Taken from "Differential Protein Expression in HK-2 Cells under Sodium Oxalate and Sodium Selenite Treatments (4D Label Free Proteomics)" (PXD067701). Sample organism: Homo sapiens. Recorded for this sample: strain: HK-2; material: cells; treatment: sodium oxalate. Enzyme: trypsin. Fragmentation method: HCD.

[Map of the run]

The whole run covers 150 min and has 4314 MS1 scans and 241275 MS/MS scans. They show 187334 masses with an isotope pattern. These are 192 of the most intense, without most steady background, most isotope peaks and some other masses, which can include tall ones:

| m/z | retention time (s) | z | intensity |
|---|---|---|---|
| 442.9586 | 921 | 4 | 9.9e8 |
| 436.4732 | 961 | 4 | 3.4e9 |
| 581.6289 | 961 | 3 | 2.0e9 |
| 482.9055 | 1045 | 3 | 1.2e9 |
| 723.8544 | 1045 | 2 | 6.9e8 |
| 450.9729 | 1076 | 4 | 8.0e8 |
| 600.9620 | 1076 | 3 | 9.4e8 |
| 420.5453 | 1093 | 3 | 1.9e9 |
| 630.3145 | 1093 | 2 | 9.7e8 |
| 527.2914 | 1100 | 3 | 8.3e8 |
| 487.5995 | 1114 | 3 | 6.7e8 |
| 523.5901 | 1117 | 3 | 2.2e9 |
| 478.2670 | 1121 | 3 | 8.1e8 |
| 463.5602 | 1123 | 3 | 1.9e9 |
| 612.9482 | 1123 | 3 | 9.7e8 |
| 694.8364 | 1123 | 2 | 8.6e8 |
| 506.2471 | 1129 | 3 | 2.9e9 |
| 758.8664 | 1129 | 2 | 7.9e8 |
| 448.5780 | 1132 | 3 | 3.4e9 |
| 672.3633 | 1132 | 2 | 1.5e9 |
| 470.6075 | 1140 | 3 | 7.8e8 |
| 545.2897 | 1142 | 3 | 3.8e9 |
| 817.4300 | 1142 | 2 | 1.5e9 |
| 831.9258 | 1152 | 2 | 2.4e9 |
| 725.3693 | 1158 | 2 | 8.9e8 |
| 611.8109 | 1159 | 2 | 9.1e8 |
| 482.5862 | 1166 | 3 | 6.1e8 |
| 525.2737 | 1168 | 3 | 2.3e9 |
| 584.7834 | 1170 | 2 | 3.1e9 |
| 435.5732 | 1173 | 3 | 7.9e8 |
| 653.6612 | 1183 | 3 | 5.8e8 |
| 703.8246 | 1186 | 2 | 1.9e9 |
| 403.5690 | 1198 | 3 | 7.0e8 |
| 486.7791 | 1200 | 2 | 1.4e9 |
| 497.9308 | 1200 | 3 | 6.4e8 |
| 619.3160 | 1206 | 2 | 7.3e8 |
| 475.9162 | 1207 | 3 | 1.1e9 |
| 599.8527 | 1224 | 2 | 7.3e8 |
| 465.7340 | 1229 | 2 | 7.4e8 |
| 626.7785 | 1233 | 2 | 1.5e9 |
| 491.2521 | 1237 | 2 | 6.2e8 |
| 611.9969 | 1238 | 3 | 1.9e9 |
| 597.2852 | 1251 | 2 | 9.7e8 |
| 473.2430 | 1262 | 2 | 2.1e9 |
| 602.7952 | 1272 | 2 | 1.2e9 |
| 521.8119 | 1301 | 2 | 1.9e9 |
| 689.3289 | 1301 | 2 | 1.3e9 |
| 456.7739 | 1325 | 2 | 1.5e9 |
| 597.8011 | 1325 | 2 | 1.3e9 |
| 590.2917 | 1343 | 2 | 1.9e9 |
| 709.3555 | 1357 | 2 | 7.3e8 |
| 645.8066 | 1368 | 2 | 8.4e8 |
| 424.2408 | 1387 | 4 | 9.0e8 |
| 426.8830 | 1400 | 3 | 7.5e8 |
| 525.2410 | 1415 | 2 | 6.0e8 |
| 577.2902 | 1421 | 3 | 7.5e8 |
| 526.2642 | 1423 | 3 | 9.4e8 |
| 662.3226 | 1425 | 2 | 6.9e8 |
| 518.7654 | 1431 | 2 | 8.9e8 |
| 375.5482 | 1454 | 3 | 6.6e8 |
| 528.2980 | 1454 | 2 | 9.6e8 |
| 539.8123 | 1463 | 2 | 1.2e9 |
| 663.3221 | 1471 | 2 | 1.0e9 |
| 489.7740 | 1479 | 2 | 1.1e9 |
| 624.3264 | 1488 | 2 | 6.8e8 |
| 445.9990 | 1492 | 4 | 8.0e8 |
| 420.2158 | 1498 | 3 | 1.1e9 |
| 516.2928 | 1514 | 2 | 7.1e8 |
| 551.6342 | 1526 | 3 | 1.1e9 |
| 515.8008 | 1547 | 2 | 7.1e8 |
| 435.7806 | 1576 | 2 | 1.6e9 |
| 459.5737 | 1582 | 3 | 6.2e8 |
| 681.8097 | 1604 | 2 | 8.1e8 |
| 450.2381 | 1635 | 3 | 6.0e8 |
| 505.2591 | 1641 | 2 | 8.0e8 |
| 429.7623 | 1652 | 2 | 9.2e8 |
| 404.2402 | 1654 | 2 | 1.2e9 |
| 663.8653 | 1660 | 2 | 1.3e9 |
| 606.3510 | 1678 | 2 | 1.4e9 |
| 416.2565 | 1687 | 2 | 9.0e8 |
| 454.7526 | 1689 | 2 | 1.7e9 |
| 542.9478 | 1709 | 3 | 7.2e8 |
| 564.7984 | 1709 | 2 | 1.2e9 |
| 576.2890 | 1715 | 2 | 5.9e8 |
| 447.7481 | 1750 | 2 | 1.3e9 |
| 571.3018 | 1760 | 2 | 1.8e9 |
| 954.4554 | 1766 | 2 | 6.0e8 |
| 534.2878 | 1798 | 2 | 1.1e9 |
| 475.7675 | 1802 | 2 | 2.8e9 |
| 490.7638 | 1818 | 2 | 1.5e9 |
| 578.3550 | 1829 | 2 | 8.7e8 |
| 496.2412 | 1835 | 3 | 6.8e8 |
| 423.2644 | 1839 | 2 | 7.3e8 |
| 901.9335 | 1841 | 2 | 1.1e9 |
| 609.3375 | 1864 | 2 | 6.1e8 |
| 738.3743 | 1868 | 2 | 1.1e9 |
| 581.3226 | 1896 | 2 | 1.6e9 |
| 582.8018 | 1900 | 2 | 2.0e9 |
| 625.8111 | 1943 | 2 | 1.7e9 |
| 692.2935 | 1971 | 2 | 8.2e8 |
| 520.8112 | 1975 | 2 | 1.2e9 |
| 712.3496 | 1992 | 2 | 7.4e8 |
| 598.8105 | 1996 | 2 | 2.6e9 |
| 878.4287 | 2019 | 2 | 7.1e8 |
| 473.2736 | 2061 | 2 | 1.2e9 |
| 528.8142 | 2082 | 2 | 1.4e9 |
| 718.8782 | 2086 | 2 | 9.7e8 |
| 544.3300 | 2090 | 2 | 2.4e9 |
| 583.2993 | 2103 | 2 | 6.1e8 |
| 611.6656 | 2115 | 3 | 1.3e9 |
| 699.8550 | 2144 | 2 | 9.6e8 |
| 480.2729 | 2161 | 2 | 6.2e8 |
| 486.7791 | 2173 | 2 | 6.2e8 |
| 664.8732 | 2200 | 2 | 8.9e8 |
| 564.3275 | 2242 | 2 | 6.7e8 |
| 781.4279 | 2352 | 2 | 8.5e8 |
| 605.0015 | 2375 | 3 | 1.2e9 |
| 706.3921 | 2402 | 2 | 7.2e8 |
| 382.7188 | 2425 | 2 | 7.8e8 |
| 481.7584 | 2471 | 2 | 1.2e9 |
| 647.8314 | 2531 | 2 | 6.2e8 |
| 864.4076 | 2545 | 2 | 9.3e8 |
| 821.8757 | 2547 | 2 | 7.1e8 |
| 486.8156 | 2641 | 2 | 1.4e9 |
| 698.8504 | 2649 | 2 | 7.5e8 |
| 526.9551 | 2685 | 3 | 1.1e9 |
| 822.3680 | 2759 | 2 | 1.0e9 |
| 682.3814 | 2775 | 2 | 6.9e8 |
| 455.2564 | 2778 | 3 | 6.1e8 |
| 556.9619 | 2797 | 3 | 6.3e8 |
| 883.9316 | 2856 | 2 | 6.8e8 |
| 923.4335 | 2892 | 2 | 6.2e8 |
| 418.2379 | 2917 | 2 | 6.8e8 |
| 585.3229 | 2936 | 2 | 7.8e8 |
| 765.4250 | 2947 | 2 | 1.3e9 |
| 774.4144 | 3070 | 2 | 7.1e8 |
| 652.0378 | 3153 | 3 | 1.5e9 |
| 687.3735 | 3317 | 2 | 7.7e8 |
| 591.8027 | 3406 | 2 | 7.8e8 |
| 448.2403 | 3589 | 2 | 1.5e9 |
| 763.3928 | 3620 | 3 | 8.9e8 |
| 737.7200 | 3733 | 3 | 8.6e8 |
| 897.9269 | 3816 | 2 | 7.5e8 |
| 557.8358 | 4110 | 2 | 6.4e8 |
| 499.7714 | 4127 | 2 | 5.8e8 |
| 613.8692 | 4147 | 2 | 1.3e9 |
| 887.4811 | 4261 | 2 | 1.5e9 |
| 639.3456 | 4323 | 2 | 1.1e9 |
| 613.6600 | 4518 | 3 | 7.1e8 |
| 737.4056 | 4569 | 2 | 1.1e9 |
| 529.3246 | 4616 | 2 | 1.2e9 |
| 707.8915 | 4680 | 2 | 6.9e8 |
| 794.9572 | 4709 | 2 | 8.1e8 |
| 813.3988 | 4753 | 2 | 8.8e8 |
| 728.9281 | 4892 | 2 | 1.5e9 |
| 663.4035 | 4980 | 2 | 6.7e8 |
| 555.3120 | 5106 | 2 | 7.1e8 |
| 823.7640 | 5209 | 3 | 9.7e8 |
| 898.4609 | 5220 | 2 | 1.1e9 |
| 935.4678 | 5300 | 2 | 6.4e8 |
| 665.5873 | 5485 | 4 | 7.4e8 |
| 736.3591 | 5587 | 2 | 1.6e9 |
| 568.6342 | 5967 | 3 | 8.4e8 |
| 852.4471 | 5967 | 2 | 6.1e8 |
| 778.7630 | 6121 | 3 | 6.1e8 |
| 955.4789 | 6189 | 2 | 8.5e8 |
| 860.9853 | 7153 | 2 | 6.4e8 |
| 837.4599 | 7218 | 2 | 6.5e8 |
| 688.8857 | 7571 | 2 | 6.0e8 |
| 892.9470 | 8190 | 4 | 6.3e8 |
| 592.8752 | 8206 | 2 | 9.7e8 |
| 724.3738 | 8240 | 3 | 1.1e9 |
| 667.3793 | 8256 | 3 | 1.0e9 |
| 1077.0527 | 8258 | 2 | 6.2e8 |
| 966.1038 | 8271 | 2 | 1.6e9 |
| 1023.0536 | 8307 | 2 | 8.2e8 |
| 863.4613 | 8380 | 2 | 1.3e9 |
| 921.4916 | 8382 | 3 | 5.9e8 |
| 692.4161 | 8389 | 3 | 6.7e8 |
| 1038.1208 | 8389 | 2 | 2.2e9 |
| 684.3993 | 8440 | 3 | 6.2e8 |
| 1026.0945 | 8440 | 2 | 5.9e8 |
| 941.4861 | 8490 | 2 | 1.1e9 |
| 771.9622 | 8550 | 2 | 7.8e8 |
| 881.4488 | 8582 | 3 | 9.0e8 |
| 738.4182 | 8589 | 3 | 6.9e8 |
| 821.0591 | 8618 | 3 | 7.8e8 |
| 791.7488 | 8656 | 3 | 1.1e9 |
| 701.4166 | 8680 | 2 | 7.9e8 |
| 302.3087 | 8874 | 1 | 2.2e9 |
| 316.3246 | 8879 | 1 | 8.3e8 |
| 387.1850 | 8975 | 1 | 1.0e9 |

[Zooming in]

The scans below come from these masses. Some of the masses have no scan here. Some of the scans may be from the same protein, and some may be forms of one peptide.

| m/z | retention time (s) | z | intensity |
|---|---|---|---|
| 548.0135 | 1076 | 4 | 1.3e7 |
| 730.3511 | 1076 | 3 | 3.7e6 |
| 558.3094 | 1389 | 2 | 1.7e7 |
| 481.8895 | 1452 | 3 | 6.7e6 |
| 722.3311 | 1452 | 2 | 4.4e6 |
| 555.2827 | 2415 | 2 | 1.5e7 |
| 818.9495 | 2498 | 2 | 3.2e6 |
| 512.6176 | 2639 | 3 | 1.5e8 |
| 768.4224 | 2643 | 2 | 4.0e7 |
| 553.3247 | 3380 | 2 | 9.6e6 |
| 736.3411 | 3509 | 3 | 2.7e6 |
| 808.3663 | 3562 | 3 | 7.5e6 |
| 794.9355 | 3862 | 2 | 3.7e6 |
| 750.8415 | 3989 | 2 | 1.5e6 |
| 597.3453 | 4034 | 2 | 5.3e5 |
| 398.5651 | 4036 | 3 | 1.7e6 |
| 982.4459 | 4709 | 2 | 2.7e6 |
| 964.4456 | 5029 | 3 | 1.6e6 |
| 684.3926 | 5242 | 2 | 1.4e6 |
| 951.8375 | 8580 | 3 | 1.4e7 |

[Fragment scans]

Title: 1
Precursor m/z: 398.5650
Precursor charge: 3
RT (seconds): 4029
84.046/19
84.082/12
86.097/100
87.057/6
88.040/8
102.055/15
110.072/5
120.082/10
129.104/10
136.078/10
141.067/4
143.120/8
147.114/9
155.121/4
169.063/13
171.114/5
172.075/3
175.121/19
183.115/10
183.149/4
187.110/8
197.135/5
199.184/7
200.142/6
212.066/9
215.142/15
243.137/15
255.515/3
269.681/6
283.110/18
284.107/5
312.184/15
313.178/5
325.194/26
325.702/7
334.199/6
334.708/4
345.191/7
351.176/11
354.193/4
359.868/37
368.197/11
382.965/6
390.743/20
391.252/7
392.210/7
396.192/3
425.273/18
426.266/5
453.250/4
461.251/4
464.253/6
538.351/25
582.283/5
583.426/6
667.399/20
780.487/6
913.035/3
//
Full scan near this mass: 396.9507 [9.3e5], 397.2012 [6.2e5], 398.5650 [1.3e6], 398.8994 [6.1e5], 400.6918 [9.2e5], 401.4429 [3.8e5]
Candidates: {"EGNILELLHR": 0.99}
Source protein: Condensin complex subunit 3 (NCAPG, Q9BPX3)
Peak annotations:
| m/z | ion |
|---|---|
| 84.046 | imm(E-H2O) |
| 86.097 | imm(L/I) |
| 87.057 | imm(N) |
| 102.055 | a1 |
| 110.072 | imm(H) |
| 169.063 | b2-H2O |
| 172.075 | int(GN) |
| 175.121 | y1 |
| 215.142 | int(LE-CO) |
| 243.137 | int(LE) |
| 269.681 | y4++ |
| 283.110 | b3-H2O |
| 312.184 | y2 |
| 325.194 | y5-H2O++ |
| 334.199 | y5++ |
| 390.743 | y6++ |
| 396.192 | b4-H2O |
| 425.273 | y3 |
| 538.351 | y4 |
| 667.399 | y5 |
| 780.487 | y6 |

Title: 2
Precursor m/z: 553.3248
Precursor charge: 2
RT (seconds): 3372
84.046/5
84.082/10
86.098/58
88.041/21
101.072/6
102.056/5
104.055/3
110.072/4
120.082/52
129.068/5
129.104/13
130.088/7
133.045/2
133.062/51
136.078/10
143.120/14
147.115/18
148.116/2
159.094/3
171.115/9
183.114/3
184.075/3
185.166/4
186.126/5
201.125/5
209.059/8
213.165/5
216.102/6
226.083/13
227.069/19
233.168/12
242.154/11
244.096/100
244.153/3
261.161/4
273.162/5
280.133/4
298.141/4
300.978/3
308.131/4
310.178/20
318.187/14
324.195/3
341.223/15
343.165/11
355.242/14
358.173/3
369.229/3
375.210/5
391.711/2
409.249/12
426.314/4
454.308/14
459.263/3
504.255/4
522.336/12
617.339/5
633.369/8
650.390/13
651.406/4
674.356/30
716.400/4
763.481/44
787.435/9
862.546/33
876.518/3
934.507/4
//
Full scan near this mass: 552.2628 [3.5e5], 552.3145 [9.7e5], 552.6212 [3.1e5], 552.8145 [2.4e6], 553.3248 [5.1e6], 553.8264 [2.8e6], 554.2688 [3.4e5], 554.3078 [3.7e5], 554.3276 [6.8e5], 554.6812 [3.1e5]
Candidates: {"DQVLQLVYK": 0.99}
Source protein: Cation-independent mannose-6-phosphate receptor (IGF2R, P11717)
Peak annotations:
| m/z | ion |
|---|---|
| 84.046 | imm(Q-NH3) |
| 84.082 | imm(K-NH3) |
| 86.098 | imm(L/I) |
| 88.041 | a1 |
| 101.072 | imm(Q) |
| 129.104 | y1-H2O |
| 130.088 | y1-NH3 |
| 136.078 | imm(Y) |
| 147.115 | y1 |
| 185.166 | int(VL-CO) |
| 213.165 | int(VL) |
| 216.102 | a2 |
| 226.083 | b2-H2O |
| 227.069 | b2-NH3 |
| 242.154 | int(LQ) |
| 244.096 | b2 |
| 310.178 | y2 |
| 341.223 | int(QVL) |
| 343.165 | b3 |
| 409.249 | y3 |
| 454.308 | int(VLQL) |
| 522.336 | y4 |
| 633.369 | y5-NH3 |
| 650.390 | y5 |
| 763.481 | y6 |
| 862.546 | y7 |

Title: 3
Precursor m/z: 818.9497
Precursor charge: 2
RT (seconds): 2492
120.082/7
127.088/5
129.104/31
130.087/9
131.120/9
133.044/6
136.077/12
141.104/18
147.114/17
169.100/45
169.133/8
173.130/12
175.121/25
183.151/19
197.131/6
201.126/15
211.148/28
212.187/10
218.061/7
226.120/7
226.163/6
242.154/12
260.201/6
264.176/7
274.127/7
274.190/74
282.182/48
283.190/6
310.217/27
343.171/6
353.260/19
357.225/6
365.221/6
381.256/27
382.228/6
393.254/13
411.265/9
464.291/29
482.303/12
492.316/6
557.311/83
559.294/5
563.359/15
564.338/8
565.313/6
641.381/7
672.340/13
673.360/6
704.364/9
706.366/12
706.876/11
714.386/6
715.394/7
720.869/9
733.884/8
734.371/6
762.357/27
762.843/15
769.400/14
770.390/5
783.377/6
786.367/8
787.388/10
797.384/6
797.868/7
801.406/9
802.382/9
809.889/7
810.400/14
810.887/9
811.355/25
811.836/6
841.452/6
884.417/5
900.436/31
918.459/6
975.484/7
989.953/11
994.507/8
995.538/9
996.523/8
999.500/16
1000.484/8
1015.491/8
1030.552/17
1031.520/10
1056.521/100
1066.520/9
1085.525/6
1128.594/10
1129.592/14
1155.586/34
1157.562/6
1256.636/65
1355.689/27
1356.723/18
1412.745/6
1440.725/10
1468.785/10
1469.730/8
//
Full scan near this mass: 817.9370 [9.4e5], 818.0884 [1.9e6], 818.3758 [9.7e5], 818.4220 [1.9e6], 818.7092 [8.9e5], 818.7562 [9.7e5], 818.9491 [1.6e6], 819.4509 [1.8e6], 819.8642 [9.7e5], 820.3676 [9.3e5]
Candidates: {"APIVTVGVNNDPADVR": 0.99}
Source protein: Condensin complex subunit 3 (NCAPG, Q9BPX3)
Peak annotations:
| m/z | ion |
|---|---|
| 141.104 | a2 |
| 169.100 | b2 |
| 173.130 | int(VT-CO) |
| 175.121 | y1 |
| 183.151 | int(PI-CO) |
| 201.126 | int(VT) |
| 211.148 | int(PI) |
| 264.176 | b3-H2O |
| 274.190 | y2 |
| 282.182 | b3 |
| 310.217 | int(PIV) |
| 353.260 | a4 |
| 381.256 | b4 |
| 411.265 | int(PIVT) |
| 464.291 | b5-H2O |
| 482.303 | b5 |
| 557.311 | y5 |
| 563.359 | b6-H2O |
| 672.340 | y6 |
| 900.436 | y8 |
| 999.500 | y9 |
| 1056.521 | y10 |
| 1155.586 | y11 |
| 1256.636 | y12 |
| 1355.689 | y13 |
| 1468.785 | y14 |

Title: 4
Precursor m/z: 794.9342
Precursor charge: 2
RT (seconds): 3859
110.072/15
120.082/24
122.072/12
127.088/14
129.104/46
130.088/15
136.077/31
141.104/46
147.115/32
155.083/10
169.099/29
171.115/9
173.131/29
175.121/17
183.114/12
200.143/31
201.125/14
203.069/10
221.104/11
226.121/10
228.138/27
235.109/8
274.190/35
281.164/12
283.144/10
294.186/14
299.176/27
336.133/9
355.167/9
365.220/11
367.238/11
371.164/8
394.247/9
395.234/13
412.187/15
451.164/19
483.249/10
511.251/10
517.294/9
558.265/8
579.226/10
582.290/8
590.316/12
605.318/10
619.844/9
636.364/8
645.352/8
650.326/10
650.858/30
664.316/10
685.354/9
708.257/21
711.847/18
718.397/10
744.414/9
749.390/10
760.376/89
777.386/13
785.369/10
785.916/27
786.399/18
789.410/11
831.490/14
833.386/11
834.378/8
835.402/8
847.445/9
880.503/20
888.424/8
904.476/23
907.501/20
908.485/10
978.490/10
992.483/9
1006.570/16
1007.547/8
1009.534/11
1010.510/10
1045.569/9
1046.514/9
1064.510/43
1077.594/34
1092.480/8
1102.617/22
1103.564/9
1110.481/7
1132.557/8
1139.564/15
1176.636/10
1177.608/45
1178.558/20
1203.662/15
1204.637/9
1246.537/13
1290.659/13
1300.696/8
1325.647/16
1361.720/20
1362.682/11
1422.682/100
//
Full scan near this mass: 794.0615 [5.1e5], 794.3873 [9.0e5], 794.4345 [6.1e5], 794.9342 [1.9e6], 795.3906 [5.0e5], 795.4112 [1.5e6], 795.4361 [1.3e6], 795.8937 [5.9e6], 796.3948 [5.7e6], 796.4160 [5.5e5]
Candidates: {"QVAIIC[Carbamidomethyl]GSGLGGLTDK": 0.99}
Source protein: Purine nucleoside phosphorylase (PNP, P00491)
Peak annotations:
| m/z | ion |
|---|---|
| 129.104 | y1-H2O |
| 130.088 | y1-NH3 |
| 147.115 | y1 |
| 200.143 | a2 |
| 228.138 | b2 |
| 281.164 | b3-H2O |
| 299.176 | b3 |
| 394.247 | b4-H2O |
| 395.234 | b4-NH3 |
| 590.316 | y6 |
| 785.916 | precursor-H2O++ |
| 786.399 | precursor-NH3++ |
| 847.445 | y9 |
| 904.476 | y10 |
| 1046.514 | y11-H2O |
| 1064.510 | y11 |
| 1177.608 | y12 |
| 1290.659 | y13 |
| 1361.720 | y14 |

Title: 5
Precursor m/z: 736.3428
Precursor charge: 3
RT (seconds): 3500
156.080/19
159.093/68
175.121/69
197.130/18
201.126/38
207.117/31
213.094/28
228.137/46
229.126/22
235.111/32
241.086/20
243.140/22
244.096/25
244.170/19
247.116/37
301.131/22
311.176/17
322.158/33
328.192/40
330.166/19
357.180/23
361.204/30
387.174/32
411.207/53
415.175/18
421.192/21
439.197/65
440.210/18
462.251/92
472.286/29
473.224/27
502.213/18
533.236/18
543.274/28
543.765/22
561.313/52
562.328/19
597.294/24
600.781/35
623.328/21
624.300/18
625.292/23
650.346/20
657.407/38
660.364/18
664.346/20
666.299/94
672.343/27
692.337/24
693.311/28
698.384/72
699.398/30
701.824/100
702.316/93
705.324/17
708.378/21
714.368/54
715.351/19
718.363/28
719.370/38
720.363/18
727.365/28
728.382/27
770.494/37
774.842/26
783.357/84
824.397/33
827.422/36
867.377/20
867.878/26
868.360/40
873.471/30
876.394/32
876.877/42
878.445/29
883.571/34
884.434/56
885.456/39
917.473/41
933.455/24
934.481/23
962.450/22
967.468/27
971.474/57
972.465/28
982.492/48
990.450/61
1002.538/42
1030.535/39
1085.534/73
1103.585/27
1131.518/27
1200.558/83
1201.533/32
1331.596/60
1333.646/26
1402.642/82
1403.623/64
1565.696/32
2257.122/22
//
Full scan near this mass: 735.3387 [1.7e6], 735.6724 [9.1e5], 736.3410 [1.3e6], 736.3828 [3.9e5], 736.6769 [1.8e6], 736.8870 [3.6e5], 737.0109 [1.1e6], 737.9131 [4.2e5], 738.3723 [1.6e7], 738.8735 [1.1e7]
Candidates: {"GGLGGNWYAMDNSGEHVTWR": 0.99}
Source protein: Cation-independent mannose-6-phosphate receptor (IGF2R, P11717)
Peak annotations:
| m/z | ion |
|---|---|
| 159.093 | imm(W) |
| 175.121 | y1 |
| 228.137 | b3 |
| 361.204 | y2 |
| 415.175 | int(GGNW) |
| 421.192 | int(WYA) |
| 439.197 | b6-NH3 |
| 462.251 | y3 |
| 543.274 | y9++ |
| 561.313 | y4 |
| 600.781 | y10++ |
| 624.300 | b7-H2O |
| 625.292 | b7-NH3 |
| 666.299 | y11++ |
| 693.311 | y12-NH3++ |
| 698.384 | y5 |
| 701.824 | y12++ |
| 774.842 | y13-NH3++ |
| 783.357 | y13++ |
| 827.422 | y6 |
| 867.377 | y14-H2O++ |
| 867.878 | y14-NH3++ |
| 876.394 | b9 |
| 884.434 | y7 |
| 971.474 | y8 |
| 990.450 | y17++ |
| 1085.534 | y9 |
| 1200.558 | y10 |
| 1331.596 | y11 |
| 1402.642 | y12 |
| 1565.696 | y13 |

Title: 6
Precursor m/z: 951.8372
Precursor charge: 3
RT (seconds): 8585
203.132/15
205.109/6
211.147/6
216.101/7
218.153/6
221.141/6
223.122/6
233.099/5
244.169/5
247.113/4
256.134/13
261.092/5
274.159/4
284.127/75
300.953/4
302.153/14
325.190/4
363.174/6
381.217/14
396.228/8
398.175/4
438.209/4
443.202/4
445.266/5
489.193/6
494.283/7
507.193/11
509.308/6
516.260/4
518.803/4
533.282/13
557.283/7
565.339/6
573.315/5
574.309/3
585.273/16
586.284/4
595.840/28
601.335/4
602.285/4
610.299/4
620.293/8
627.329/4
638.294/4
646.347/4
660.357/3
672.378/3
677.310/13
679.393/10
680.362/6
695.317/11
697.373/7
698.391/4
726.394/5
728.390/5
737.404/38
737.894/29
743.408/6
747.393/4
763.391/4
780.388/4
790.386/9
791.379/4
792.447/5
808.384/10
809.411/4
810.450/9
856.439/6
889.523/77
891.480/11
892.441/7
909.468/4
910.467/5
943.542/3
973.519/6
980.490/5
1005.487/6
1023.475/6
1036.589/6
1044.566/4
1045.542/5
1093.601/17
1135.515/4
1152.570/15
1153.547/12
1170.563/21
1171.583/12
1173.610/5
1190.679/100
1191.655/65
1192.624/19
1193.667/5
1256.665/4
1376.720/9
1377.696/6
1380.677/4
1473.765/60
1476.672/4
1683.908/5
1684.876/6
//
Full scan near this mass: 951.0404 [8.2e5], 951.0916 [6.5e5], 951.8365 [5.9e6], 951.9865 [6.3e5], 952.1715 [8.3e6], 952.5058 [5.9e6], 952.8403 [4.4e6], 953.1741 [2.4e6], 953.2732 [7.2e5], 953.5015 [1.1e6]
Candidates: {"EMYTLGITNFPIPGEPGFPLNAIYAK": 0.99}
Source protein: Actin-related protein 2/3 complex subunit 3 (ARPC3, O15145)
Peak annotations:
| m/z | ion |
|---|---|
| 211.147 | int(PI) |
| 216.101 | int(TN) |
| 218.153 | y2 |
| 233.099 | a2 |
| 261.092 | b2 |
| 284.127 | int(PGE) |
| 302.153 | int(PGF) |
| 325.190 | int(PLN) |
| 381.217 | y3 |
| 396.228 | int(PLNA) |
| 445.266 | y8++ |
| 507.193 | b4-H2O |
| 518.803 | y9++ |
| 565.339 | y5 |
| 585.273 | int(PGEPGF) |
| 595.840 | y11++ |
| 610.299 | a5 |
| 638.294 | b5 |
| 660.357 | y12++ |
| 672.378 | int(PLNAIY) |
| 677.310 | b6-H2O |
| 679.393 | y6 |
| 680.362 | y13-NH3++ |
| 695.317 | b6 |
| 728.390 | y14-H2O++ |
| 737.404 | y14++ |
| 790.386 | b7-H2O |
| 792.447 | y7 |
| 808.384 | b7 |
| 889.523 | y8 |
| 1005.487 | b9-H2O |
| 1023.475 | b9 |
| 1036.589 | y9 |
| 1093.601 | y10 |
| 1152.570 | b10-H2O |
| 1153.547 | b10-NH3 |
| 1170.563 | b10 |
| 1173.610 | y11-NH3 |
| 1190.679 | y11 |
| 1376.720 | y13 |
| 1380.677 | b12 |
| 1473.765 | y14 |
| 1683.908 | y16 |

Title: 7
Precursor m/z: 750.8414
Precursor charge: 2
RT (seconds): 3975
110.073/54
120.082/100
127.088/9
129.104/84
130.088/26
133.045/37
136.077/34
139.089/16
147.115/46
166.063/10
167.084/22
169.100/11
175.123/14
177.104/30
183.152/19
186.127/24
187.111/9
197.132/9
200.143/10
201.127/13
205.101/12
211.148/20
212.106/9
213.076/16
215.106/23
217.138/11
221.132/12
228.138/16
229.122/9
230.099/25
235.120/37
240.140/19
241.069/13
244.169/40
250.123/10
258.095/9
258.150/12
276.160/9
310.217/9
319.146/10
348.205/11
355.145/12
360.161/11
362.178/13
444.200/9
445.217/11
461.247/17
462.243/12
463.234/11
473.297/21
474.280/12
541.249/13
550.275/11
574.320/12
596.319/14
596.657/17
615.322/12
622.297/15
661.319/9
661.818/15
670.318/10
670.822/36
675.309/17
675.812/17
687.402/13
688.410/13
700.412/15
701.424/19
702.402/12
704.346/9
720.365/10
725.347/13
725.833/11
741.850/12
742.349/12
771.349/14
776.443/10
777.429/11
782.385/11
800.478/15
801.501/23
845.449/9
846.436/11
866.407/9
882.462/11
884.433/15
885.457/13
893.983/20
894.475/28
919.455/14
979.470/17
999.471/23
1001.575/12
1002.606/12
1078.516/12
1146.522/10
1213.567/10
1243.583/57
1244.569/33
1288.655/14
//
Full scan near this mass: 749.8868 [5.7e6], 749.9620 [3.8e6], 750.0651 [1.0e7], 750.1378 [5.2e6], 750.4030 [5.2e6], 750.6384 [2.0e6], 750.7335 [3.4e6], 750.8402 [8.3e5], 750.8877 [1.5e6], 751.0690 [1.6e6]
Candidates: {"C[Carbamidomethyl]PPFDLTEC[Carbamidomethyl]SFK": 0.99}
Source protein: Cation-independent mannose-6-phosphate receptor (IGF2R, P11717)
Peak annotations:
| m/z | ion |
|---|---|
| 120.082 | imm(F) |
| 129.104 | y1-H2O |
| 130.088 | y1-NH3 |
| 133.045 | a1 |
| 147.115 | y1 |
| 230.099 | a2 |
| 258.095 | b2 |
| 355.145 | b3 |
| 360.161 | int(PFD) |
| 541.249 | y4 |
| 622.297 | y10++ |
| 661.818 | y11-H2O++ |
| 670.822 | y11++ |
| 771.349 | y6 |
| 866.407 | y7-H2O |
| 884.433 | y7 |
| 999.471 | y8 |
| 1146.522 | y9 |
| 1243.583 | y10 |

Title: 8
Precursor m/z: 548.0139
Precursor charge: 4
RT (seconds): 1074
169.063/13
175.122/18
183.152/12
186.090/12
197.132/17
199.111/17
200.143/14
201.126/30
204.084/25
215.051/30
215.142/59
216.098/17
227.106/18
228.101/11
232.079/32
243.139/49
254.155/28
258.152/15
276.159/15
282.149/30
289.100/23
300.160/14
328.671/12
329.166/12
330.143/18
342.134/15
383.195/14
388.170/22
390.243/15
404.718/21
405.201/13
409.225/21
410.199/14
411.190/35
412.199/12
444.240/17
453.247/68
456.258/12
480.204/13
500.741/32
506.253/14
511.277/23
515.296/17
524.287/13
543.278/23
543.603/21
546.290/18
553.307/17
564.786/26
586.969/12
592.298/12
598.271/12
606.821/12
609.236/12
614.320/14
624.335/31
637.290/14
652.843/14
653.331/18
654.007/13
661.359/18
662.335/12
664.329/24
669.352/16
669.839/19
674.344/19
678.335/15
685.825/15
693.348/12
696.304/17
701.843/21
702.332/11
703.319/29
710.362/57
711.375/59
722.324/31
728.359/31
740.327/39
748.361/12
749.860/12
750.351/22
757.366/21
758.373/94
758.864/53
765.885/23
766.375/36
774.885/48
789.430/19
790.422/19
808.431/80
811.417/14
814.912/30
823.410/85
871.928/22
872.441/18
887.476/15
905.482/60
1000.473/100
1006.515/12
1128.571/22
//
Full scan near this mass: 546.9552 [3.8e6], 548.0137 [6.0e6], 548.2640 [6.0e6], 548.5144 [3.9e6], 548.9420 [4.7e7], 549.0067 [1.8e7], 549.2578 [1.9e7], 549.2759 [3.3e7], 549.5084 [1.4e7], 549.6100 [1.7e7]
Candidates: {"AC[Carbamidomethyl]SGANIC[Carbamidomethyl]QVKPNDQHFSR": 0.99}
Source protein: Cation-independent mannose-6-phosphate receptor (IGF2R, P11717)
Peak annotations:
| m/z | ion |
|---|---|
| 175.122 | y1 |
| 204.084 | a2 |
| 232.079 | b2 |
| 328.671 | y5-H2O++ |
| 329.166 | y5-NH3++ |
| 330.143 | int(SGAN) |
| 388.170 | int(NIC[Carbamidomethyl]) |
| 409.225 | y3 |
| 500.741 | y8++ |
| 543.603 | y13+++ |
| 546.290 | y4 |
| 564.786 | y9++ |
| 614.320 | y10++ |
| 653.331 | y17+++ |
| 669.352 | y11-H2O++ |
| 669.839 | y11-NH3++ |
| 674.344 | y5 |
| 749.860 | y12-NH3++ |
| 758.373 | y12++ |
| 814.912 | y13++ |
| 871.928 | y14++ |
| 1000.473 | y8 |
| 1128.571 | y9 |

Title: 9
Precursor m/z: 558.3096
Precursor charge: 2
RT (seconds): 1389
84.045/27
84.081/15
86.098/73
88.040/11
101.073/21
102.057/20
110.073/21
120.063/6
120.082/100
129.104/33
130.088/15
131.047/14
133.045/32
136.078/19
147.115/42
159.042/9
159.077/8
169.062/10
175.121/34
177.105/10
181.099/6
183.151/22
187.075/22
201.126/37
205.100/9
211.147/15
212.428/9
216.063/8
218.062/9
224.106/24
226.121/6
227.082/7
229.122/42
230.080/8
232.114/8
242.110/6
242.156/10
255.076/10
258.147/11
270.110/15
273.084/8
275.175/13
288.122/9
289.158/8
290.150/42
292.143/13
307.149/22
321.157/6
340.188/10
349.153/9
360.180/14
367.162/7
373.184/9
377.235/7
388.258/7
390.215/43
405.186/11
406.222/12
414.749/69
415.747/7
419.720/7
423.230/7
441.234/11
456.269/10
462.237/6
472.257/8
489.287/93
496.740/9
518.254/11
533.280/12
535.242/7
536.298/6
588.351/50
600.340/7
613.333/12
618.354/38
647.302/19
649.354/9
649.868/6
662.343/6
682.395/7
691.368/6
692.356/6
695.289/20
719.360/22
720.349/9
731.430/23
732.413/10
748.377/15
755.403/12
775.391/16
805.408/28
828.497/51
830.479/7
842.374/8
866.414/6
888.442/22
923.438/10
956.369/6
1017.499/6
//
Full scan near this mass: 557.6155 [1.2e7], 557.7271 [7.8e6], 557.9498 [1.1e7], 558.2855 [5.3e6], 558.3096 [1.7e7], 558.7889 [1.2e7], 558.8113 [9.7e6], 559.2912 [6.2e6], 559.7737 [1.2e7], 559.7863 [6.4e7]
Candidates: {"EGTPLETIQK": 0.99}
Source protein: NADH dehydrogenase [ubiquinone] 1 beta subcomplex subunit 3 (NDUFB3, O43676)
Peak annotations:
| m/z | ion |
|---|---|
| 84.045 | imm(E-H2O) |
| 84.081 | imm(K-NH3) |
| 86.098 | imm(L/I) |
| 101.073 | imm(Q) |
| 102.057 | a1 |
| 129.104 | y1-H2O |
| 130.088 | y1-NH3 |
| 147.115 | y1 |
| 159.077 | a2 |
| 169.062 | b2-H2O |
| 187.075 | b2 |
| 258.147 | y2-NH3 |
| 270.110 | b3-H2O |
| 275.175 | y2 |
| 288.122 | b3 |
| 340.188 | int(PLE) |
| 367.162 | b4-H2O |
| 388.258 | y3 |
| 414.749 | y7++ |
| 456.269 | y8-H2O++ |
| 600.340 | y5-H2O |
| 618.354 | y5 |
| 828.497 | y7 |

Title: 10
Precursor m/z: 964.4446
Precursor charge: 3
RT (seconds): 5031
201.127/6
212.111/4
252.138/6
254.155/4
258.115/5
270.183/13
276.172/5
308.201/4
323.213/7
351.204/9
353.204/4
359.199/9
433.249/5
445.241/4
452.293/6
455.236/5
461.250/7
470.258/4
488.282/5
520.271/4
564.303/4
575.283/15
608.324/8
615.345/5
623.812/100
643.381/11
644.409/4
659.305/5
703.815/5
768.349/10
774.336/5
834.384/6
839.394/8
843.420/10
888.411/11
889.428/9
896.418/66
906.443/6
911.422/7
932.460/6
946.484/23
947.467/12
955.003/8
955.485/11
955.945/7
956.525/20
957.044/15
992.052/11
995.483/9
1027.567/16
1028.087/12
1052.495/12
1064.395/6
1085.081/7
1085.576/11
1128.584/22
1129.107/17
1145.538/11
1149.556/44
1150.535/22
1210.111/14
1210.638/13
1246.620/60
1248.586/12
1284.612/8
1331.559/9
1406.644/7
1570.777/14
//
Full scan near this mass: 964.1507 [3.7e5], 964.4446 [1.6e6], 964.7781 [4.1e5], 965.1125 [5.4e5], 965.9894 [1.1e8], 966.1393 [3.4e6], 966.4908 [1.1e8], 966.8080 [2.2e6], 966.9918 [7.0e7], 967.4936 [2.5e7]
Candidates: {"GLVYM[Oxidation]SIC[Carbamidomethyl]GENENC[Carbamidomethyl]PPGVGAC[Carbamidomethyl]FGQTR as its M+2 isotope": 0.80, "anything else": 0.20}
Source protein: Cation-independent mannose-6-phosphate receptor (IGF2R, P11717), if the peptide is right
Peak annotations:
| m/z | ion |
|---|---|
| 201.127 | int(SI) |
| 252.138 | int(PPG) |
| 254.155 | int(PGV) |
| 270.183 | b3 |
| 276.172 | y2 |
| 351.204 | int(PPGV) |
| 433.249 | b4 |
| 461.250 | y4 |
| 575.283 | y11++ |
| 608.324 | y5 |
| 623.812 | y12++ |
| 703.815 | y13++ |
| 768.349 | y6 |
| 839.394 | y7 |
| 896.418 | y8 |
| 995.483 | y9 |
| 1052.495 | y10 |
| 1149.556 | y11 |
| 1246.620 | y12 |
| 1406.644 | y13 |

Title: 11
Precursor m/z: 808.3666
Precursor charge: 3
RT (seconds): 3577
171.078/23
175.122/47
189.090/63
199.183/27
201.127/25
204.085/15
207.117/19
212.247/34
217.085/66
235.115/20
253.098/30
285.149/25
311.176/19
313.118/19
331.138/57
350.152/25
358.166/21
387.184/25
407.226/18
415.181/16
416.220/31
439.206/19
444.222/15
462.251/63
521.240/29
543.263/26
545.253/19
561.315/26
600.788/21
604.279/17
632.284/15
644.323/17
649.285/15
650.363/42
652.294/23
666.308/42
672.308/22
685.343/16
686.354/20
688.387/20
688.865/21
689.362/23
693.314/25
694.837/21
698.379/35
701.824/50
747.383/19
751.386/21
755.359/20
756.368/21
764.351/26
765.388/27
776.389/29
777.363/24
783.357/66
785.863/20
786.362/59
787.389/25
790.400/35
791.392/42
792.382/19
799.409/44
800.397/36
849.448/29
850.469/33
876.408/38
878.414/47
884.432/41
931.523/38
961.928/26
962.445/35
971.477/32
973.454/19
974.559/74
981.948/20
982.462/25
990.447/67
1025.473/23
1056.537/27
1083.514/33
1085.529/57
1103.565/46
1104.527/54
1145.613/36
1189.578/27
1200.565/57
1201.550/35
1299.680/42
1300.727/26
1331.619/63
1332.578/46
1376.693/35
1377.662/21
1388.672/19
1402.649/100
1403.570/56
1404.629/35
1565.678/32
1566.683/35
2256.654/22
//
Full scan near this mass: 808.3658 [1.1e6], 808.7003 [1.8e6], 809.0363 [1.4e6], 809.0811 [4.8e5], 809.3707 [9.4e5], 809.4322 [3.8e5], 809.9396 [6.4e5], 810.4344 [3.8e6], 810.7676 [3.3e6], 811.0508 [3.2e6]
Compared with scan 5, this peptide measures about 216.07 Da heavier. The peaks in common include that scan's y10++, y11, y11++, y12, y12++, y13, y13++ and y17++.
Candidates: {"SEGGLGGNWYAMDNSGEHVTWR": 0.99}
Source protein: Cation-independent mannose-6-phosphate receptor (IGF2R, P11717)
Peak annotations:
| m/z | ion |
|---|---|
| 175.122 | y1 |
| 189.090 | a2 |
| 217.085 | b2 |
| 313.118 | b4-H2O |
| 416.220 | a5 |
| 444.222 | b5 |
| 462.251 | y3 |
| 543.263 | y9++ |
| 561.315 | y4 |
| 600.788 | y10++ |
| 666.308 | y11++ |
| 672.308 | b8 |
| 693.314 | y12-NH3++ |
| 698.379 | y5 |
| 701.824 | y12++ |
| 783.357 | y13++ |
| 876.408 | y14++ |
| 884.432 | y7 |
| 961.928 | y16++ |
| 971.477 | y8 |
| 990.447 | y17++ |
| 1085.529 | y9 |
| 1200.565 | y10 |
| 1331.619 | y11 |
| 1402.649 | y12 |
| 1565.678 | y13 |
| 1566.683 | y13 13C |

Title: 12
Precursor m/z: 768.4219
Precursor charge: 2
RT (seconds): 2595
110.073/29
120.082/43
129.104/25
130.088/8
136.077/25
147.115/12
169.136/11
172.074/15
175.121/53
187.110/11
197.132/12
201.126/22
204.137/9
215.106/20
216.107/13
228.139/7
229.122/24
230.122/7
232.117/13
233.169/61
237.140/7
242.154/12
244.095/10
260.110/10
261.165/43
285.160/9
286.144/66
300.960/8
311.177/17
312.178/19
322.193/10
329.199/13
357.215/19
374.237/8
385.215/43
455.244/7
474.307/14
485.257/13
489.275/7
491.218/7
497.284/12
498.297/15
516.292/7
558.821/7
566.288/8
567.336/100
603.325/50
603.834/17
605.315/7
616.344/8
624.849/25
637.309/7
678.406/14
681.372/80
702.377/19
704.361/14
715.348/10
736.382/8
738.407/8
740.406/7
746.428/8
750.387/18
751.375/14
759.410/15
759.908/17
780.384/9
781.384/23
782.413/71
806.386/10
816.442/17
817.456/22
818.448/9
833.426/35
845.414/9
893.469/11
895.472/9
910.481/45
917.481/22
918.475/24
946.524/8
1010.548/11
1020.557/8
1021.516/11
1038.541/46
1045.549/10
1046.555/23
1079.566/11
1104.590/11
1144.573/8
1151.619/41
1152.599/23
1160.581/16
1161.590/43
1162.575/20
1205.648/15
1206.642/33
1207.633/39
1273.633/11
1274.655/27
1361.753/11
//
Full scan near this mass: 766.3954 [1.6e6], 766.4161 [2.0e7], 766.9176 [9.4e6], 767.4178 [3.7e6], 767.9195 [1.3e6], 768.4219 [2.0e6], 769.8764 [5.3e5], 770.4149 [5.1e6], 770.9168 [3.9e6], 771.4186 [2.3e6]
Candidates: {"DLGVLQQTPSPAGPR": 0.99}
Source protein: Glycerol-3-phosphate acyltransferase 2, mitochondrial (GPAT2, Q6NUI2)
Peak annotations:
| m/z | ion |
|---|---|
| 175.121 | y1 |
| 201.126 | a2 |
| 229.122 | b2 |
| 286.144 | b3 |
| 329.199 | y3 |
| 357.215 | a4 |
| 385.215 | b4 |
| 497.284 | y5 |
| 498.297 | b5 |
| 681.372 | y7 |
| 702.377 | y14-NH3++ |
| 759.410 | precursor-H2O++ |
| 759.908 | precursor-NH3++ |
| 782.413 | y8 |
| 893.469 | y9-NH3 |
| 910.481 | y9 |
| 1021.516 | b10-H2O |
| 1038.541 | y10 |
| 1151.619 | y11 |
| 1207.633 | b12 |

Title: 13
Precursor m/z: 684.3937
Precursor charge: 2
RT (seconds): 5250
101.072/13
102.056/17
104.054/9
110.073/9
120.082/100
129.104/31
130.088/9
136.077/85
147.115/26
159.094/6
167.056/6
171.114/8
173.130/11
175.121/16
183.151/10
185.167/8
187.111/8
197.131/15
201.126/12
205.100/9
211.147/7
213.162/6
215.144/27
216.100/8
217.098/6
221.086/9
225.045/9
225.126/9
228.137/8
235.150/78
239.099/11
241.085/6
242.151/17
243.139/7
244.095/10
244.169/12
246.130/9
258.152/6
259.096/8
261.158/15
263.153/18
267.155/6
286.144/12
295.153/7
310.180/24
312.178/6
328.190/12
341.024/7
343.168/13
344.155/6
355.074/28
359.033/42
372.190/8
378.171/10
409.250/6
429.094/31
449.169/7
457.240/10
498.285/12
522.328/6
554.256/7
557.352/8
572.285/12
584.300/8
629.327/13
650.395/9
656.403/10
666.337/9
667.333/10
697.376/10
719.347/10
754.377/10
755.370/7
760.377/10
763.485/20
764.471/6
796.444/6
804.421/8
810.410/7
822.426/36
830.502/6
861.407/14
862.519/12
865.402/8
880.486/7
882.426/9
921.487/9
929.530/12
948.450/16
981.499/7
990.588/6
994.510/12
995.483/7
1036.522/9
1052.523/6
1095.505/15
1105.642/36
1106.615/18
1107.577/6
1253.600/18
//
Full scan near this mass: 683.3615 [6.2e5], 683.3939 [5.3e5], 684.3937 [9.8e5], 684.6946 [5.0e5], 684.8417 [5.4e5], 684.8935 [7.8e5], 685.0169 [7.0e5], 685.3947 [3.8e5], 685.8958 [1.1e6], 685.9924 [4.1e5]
Compared with scan 2, this peptide measures about 262.14 Da heavier. Recurring here: scan 2's y1, y2, y3, y4, y5 and y6.
Candidates: {"YVDQVLQLVYK": 0.99}
Source protein: Cation-independent mannose-6-phosphate receptor (IGF2R, P11717)
Peak annotations:
| m/z | ion |
|---|---|
| 101.072 | imm(Q) |
| 129.104 | y1-H2O |
| 130.088 | y1-NH3 |
| 136.077 | imm(Y) |
| 147.115 | y1 |
| 235.150 | a2 |
| 310.180 | y2 |
| 378.171 | b3 |
| 409.250 | y3 |
| 522.328 | y4 |
| 650.395 | y5 |
| 763.485 | y6 |
| 1105.642 | y9 |

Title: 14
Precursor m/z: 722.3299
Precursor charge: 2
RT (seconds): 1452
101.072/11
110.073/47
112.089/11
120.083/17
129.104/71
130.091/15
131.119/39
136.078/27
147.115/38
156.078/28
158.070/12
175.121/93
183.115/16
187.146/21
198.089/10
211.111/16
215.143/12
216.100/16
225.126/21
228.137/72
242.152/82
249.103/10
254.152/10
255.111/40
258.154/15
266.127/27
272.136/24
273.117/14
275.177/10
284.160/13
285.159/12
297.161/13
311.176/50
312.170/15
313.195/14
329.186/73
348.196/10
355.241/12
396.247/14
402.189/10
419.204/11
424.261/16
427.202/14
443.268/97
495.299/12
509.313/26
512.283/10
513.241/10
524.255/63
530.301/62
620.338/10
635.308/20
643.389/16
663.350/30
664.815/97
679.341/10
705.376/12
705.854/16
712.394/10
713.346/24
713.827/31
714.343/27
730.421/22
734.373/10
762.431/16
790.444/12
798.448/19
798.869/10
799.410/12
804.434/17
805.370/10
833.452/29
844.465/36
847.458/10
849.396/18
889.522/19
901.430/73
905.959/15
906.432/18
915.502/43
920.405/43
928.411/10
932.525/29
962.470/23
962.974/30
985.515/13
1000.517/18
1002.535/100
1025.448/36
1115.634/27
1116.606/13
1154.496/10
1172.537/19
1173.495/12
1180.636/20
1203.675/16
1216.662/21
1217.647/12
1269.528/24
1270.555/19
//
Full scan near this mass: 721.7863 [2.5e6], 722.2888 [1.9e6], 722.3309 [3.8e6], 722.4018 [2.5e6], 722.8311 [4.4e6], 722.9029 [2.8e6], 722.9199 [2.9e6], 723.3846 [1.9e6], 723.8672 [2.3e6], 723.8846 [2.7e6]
Candidates: {"DRFPAMSDAYDR": 0.99}
Source protein: Purine nucleoside phosphorylase (PNP, P00491)
Peak annotations:
| m/z | ion |
|---|---|
| 112.089 | imm(R-NH3) |
| 120.083 | imm(F) |
| 136.078 | imm(Y) |
| 175.121 | y1 |
| 255.111 | b2-NH3 |
| 272.136 | b2 |
| 273.117 | y2-NH3 |
| 419.204 | b3 |
| 524.255 | y4 |
| 664.815 | y11++ |
| 713.827 | precursor-NH3++ |
| 805.370 | b7 |
| 920.405 | b8 |
| 1025.448 | y9 |
| 1154.496 | b10 |
| 1172.537 | y10 |
| 1269.528 | b11 |

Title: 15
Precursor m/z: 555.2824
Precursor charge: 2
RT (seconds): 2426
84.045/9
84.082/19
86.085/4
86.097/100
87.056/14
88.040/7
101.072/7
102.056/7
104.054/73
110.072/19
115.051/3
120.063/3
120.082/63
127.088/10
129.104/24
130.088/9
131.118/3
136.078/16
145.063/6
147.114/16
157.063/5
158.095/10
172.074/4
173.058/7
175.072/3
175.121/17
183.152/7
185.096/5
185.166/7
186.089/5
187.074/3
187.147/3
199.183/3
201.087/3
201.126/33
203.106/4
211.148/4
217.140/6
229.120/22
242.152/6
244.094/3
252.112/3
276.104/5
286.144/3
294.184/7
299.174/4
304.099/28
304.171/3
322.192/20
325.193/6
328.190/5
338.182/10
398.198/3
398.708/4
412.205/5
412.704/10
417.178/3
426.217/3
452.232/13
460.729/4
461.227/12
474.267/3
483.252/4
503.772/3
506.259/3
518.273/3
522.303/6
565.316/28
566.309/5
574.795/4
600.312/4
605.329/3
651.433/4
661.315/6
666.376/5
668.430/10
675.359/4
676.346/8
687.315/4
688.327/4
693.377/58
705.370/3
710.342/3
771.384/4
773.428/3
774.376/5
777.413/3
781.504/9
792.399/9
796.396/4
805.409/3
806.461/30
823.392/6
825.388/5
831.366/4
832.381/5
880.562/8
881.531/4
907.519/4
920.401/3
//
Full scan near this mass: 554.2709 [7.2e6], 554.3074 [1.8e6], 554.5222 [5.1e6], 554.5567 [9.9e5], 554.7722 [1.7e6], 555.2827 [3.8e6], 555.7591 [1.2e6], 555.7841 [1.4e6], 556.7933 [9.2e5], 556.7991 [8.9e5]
Candidates: {"DGMIQLNYR": 0.99}
Source protein: Cation-independent mannose-6-phosphate receptor (IGF2R, P11717)
Peak annotations:
| m/z | ion |
|---|---|
| 84.045 | imm(Q-NH3) |
| 86.097 | imm(L/I) |
| 87.056 | imm(N) |
| 88.040 | a1 |
| 101.072 | imm(Q) |
| 104.054 | imm(M) |
| 136.078 | imm(Y) |
| 145.063 | a2 |
| 158.095 | y1-NH3 |
| 173.058 | b2 |
| 175.121 | y1 |
| 242.152 | int(IQ) |
| 276.104 | a3 |
| 304.099 | b3 |
| 338.182 | y2 |
| 417.178 | b4 |
| 452.232 | y3 |
| 565.316 | y4 |
| 676.346 | y5-NH3 |
| 693.377 | y5 |
| 806.461 | y6 |

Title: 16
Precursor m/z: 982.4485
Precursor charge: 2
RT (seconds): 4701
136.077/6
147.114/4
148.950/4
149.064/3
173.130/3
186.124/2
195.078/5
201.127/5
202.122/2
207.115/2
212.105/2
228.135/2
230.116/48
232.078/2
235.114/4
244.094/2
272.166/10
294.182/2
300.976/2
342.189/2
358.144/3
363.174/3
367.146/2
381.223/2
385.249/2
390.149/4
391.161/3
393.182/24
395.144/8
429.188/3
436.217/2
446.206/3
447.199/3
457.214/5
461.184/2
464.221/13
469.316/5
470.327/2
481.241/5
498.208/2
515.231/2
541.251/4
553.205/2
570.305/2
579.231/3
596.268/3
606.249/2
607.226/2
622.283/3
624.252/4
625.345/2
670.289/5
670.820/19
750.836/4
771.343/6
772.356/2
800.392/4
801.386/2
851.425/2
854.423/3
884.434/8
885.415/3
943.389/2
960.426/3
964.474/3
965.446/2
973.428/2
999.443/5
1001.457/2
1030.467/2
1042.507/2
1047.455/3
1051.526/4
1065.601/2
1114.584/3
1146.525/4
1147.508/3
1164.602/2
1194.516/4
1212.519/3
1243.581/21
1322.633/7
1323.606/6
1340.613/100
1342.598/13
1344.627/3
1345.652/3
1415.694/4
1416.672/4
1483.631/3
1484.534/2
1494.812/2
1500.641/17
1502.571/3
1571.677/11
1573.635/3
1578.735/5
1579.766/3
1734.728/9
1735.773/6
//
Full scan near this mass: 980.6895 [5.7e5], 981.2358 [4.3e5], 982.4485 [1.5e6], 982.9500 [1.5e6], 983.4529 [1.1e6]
Relative to scan 7, this peptide measures about 463.21 Da heavier. Shared peaks include scan 7's y1, y4, y6, y7, y9, y10, y10++ and y11++.
Candidates: {"TQYAC[Carbamidomethyl]PPFDLTEC[Carbamidomethyl]SFK": 0.99}
Source protein: Cation-independent mannose-6-phosphate receptor (IGF2R, P11717)
Peak annotations:
| m/z | ion |
|---|---|
| 136.077 | imm(Y) |
| 147.114 | y1 |
| 202.122 | a2 |
| 212.105 | b2-H2O |
| 230.116 | b2 |
| 232.078 | int(AC[Carbamidomethyl]) |
| 294.182 | y2 |
| 381.223 | y3 |
| 393.182 | b3 |
| 395.144 | int(YAC[Carbamidomethyl]) |
| 446.206 | b4-H2O |
| 447.199 | b4-NH3 |
| 457.214 | int(PPFD) |
| 464.221 | b4 |
| 541.251 | y4 |
| 606.249 | b5-H2O |
| 607.226 | b5-NH3 |
| 622.283 | y10++ |
| 624.252 | b5 |
| 670.289 | y5 |
| 670.820 | y11++ |
| 750.836 | y12++ |
| 771.343 | y6 |
| 884.434 | y7 |
| 965.446 | b8 |
| 973.428 | precursor-H2O++ |
| 999.443 | y8 |
| 1146.525 | y9 |
| 1243.581 | y10 |
| 1322.633 | y11-H2O |
| 1323.606 | y11-NH3 |
| 1340.613 | y11 |
| 1483.631 | y12-NH3 |
| 1500.641 | y12 |
| 1571.677 | y13 |

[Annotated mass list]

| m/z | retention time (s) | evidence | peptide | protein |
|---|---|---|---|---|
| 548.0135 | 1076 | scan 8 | AC[Carbamidomethyl]SGANIC[Carbamidomethyl]QVKPNDQHFSR | IGF2R |
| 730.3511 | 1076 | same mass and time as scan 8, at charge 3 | AC[Carbamidomethyl]SGANIC[Carbamidomethyl]QVKPNDQHFSR | IGF2R |
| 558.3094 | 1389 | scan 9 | EGTPLETIQK | NDUFB3 |
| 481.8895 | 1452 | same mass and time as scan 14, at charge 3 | DRFPAMSDAYDR | PNP |
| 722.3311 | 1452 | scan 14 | DRFPAMSDAYDR | PNP |
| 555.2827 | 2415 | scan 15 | DGMIQLNYR | IGF2R |
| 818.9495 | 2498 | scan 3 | APIVTVGVNNDPADVR | NCAPG |
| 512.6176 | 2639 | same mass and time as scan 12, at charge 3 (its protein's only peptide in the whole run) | DLGVLQQTPSPAGPR | GPAT2 (rests on one peptide) |
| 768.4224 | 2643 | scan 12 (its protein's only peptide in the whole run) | DLGVLQQTPSPAGPR | GPAT2 (rests on one peptide) |
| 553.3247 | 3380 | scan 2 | DQVLQLVYK | IGF2R |
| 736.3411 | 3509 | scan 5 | GGLGGNWYAMDNSGEHVTWR | IGF2R |
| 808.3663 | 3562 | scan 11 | SEGGLGGNWYAMDNSGEHVTWR | IGF2R |
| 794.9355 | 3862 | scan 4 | QVAIIC[Carbamidomethyl]GSGLGGLTDK | PNP |
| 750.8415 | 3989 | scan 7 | C[Carbamidomethyl]PPFDLTEC[Carbamidomethyl]SFK | IGF2R |
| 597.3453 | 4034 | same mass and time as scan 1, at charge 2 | EGNILELLHR | NCAPG |
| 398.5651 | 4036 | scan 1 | EGNILELLHR | NCAPG |
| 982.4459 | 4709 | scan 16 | TQYAC[Carbamidomethyl]PPFDLTEC[Carbamidomethyl]SFK | IGF2R |
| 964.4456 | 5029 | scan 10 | GLVYM[Oxidation]SIC[Carbamidomethyl]GENENC[Carbamidomethyl]PPGVGAC[Carbamidomethyl]FGQTR as its M+2 isotope (uncertain) | IGF2R, if the peptide is right |
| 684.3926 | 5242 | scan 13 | YVDQVLQLVYK | IGF2R |
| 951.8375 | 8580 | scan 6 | EMYTLGITNFPIPGEPGFPLNAIYAK | ARPC3 |

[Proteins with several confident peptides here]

- Scans 1 and 3: 2 peptides of Condensin complex subunit 3 (NCAPG, Q9BPX3). These scans cover residues 278-287 and 471-486 of its 1015 residues.
- Scans 2, 5, 7, 8, 11, 13, 15 and 16: 8 peptides of Cation-independent mannose-6-phosphate receptor (IGF2R, P11717). These scans cover residues 702-710, 786-807, 1357-1372, 1583-1593 and 2187-2205 of its 2491 residues. Scan 10 may belong here too.
- Scans 4 and 14: 2 peptides of Purine nucleoside phosphorylase (PNP, P00491). These scans cover residues 26-41 and 157-168 of its 289 residues.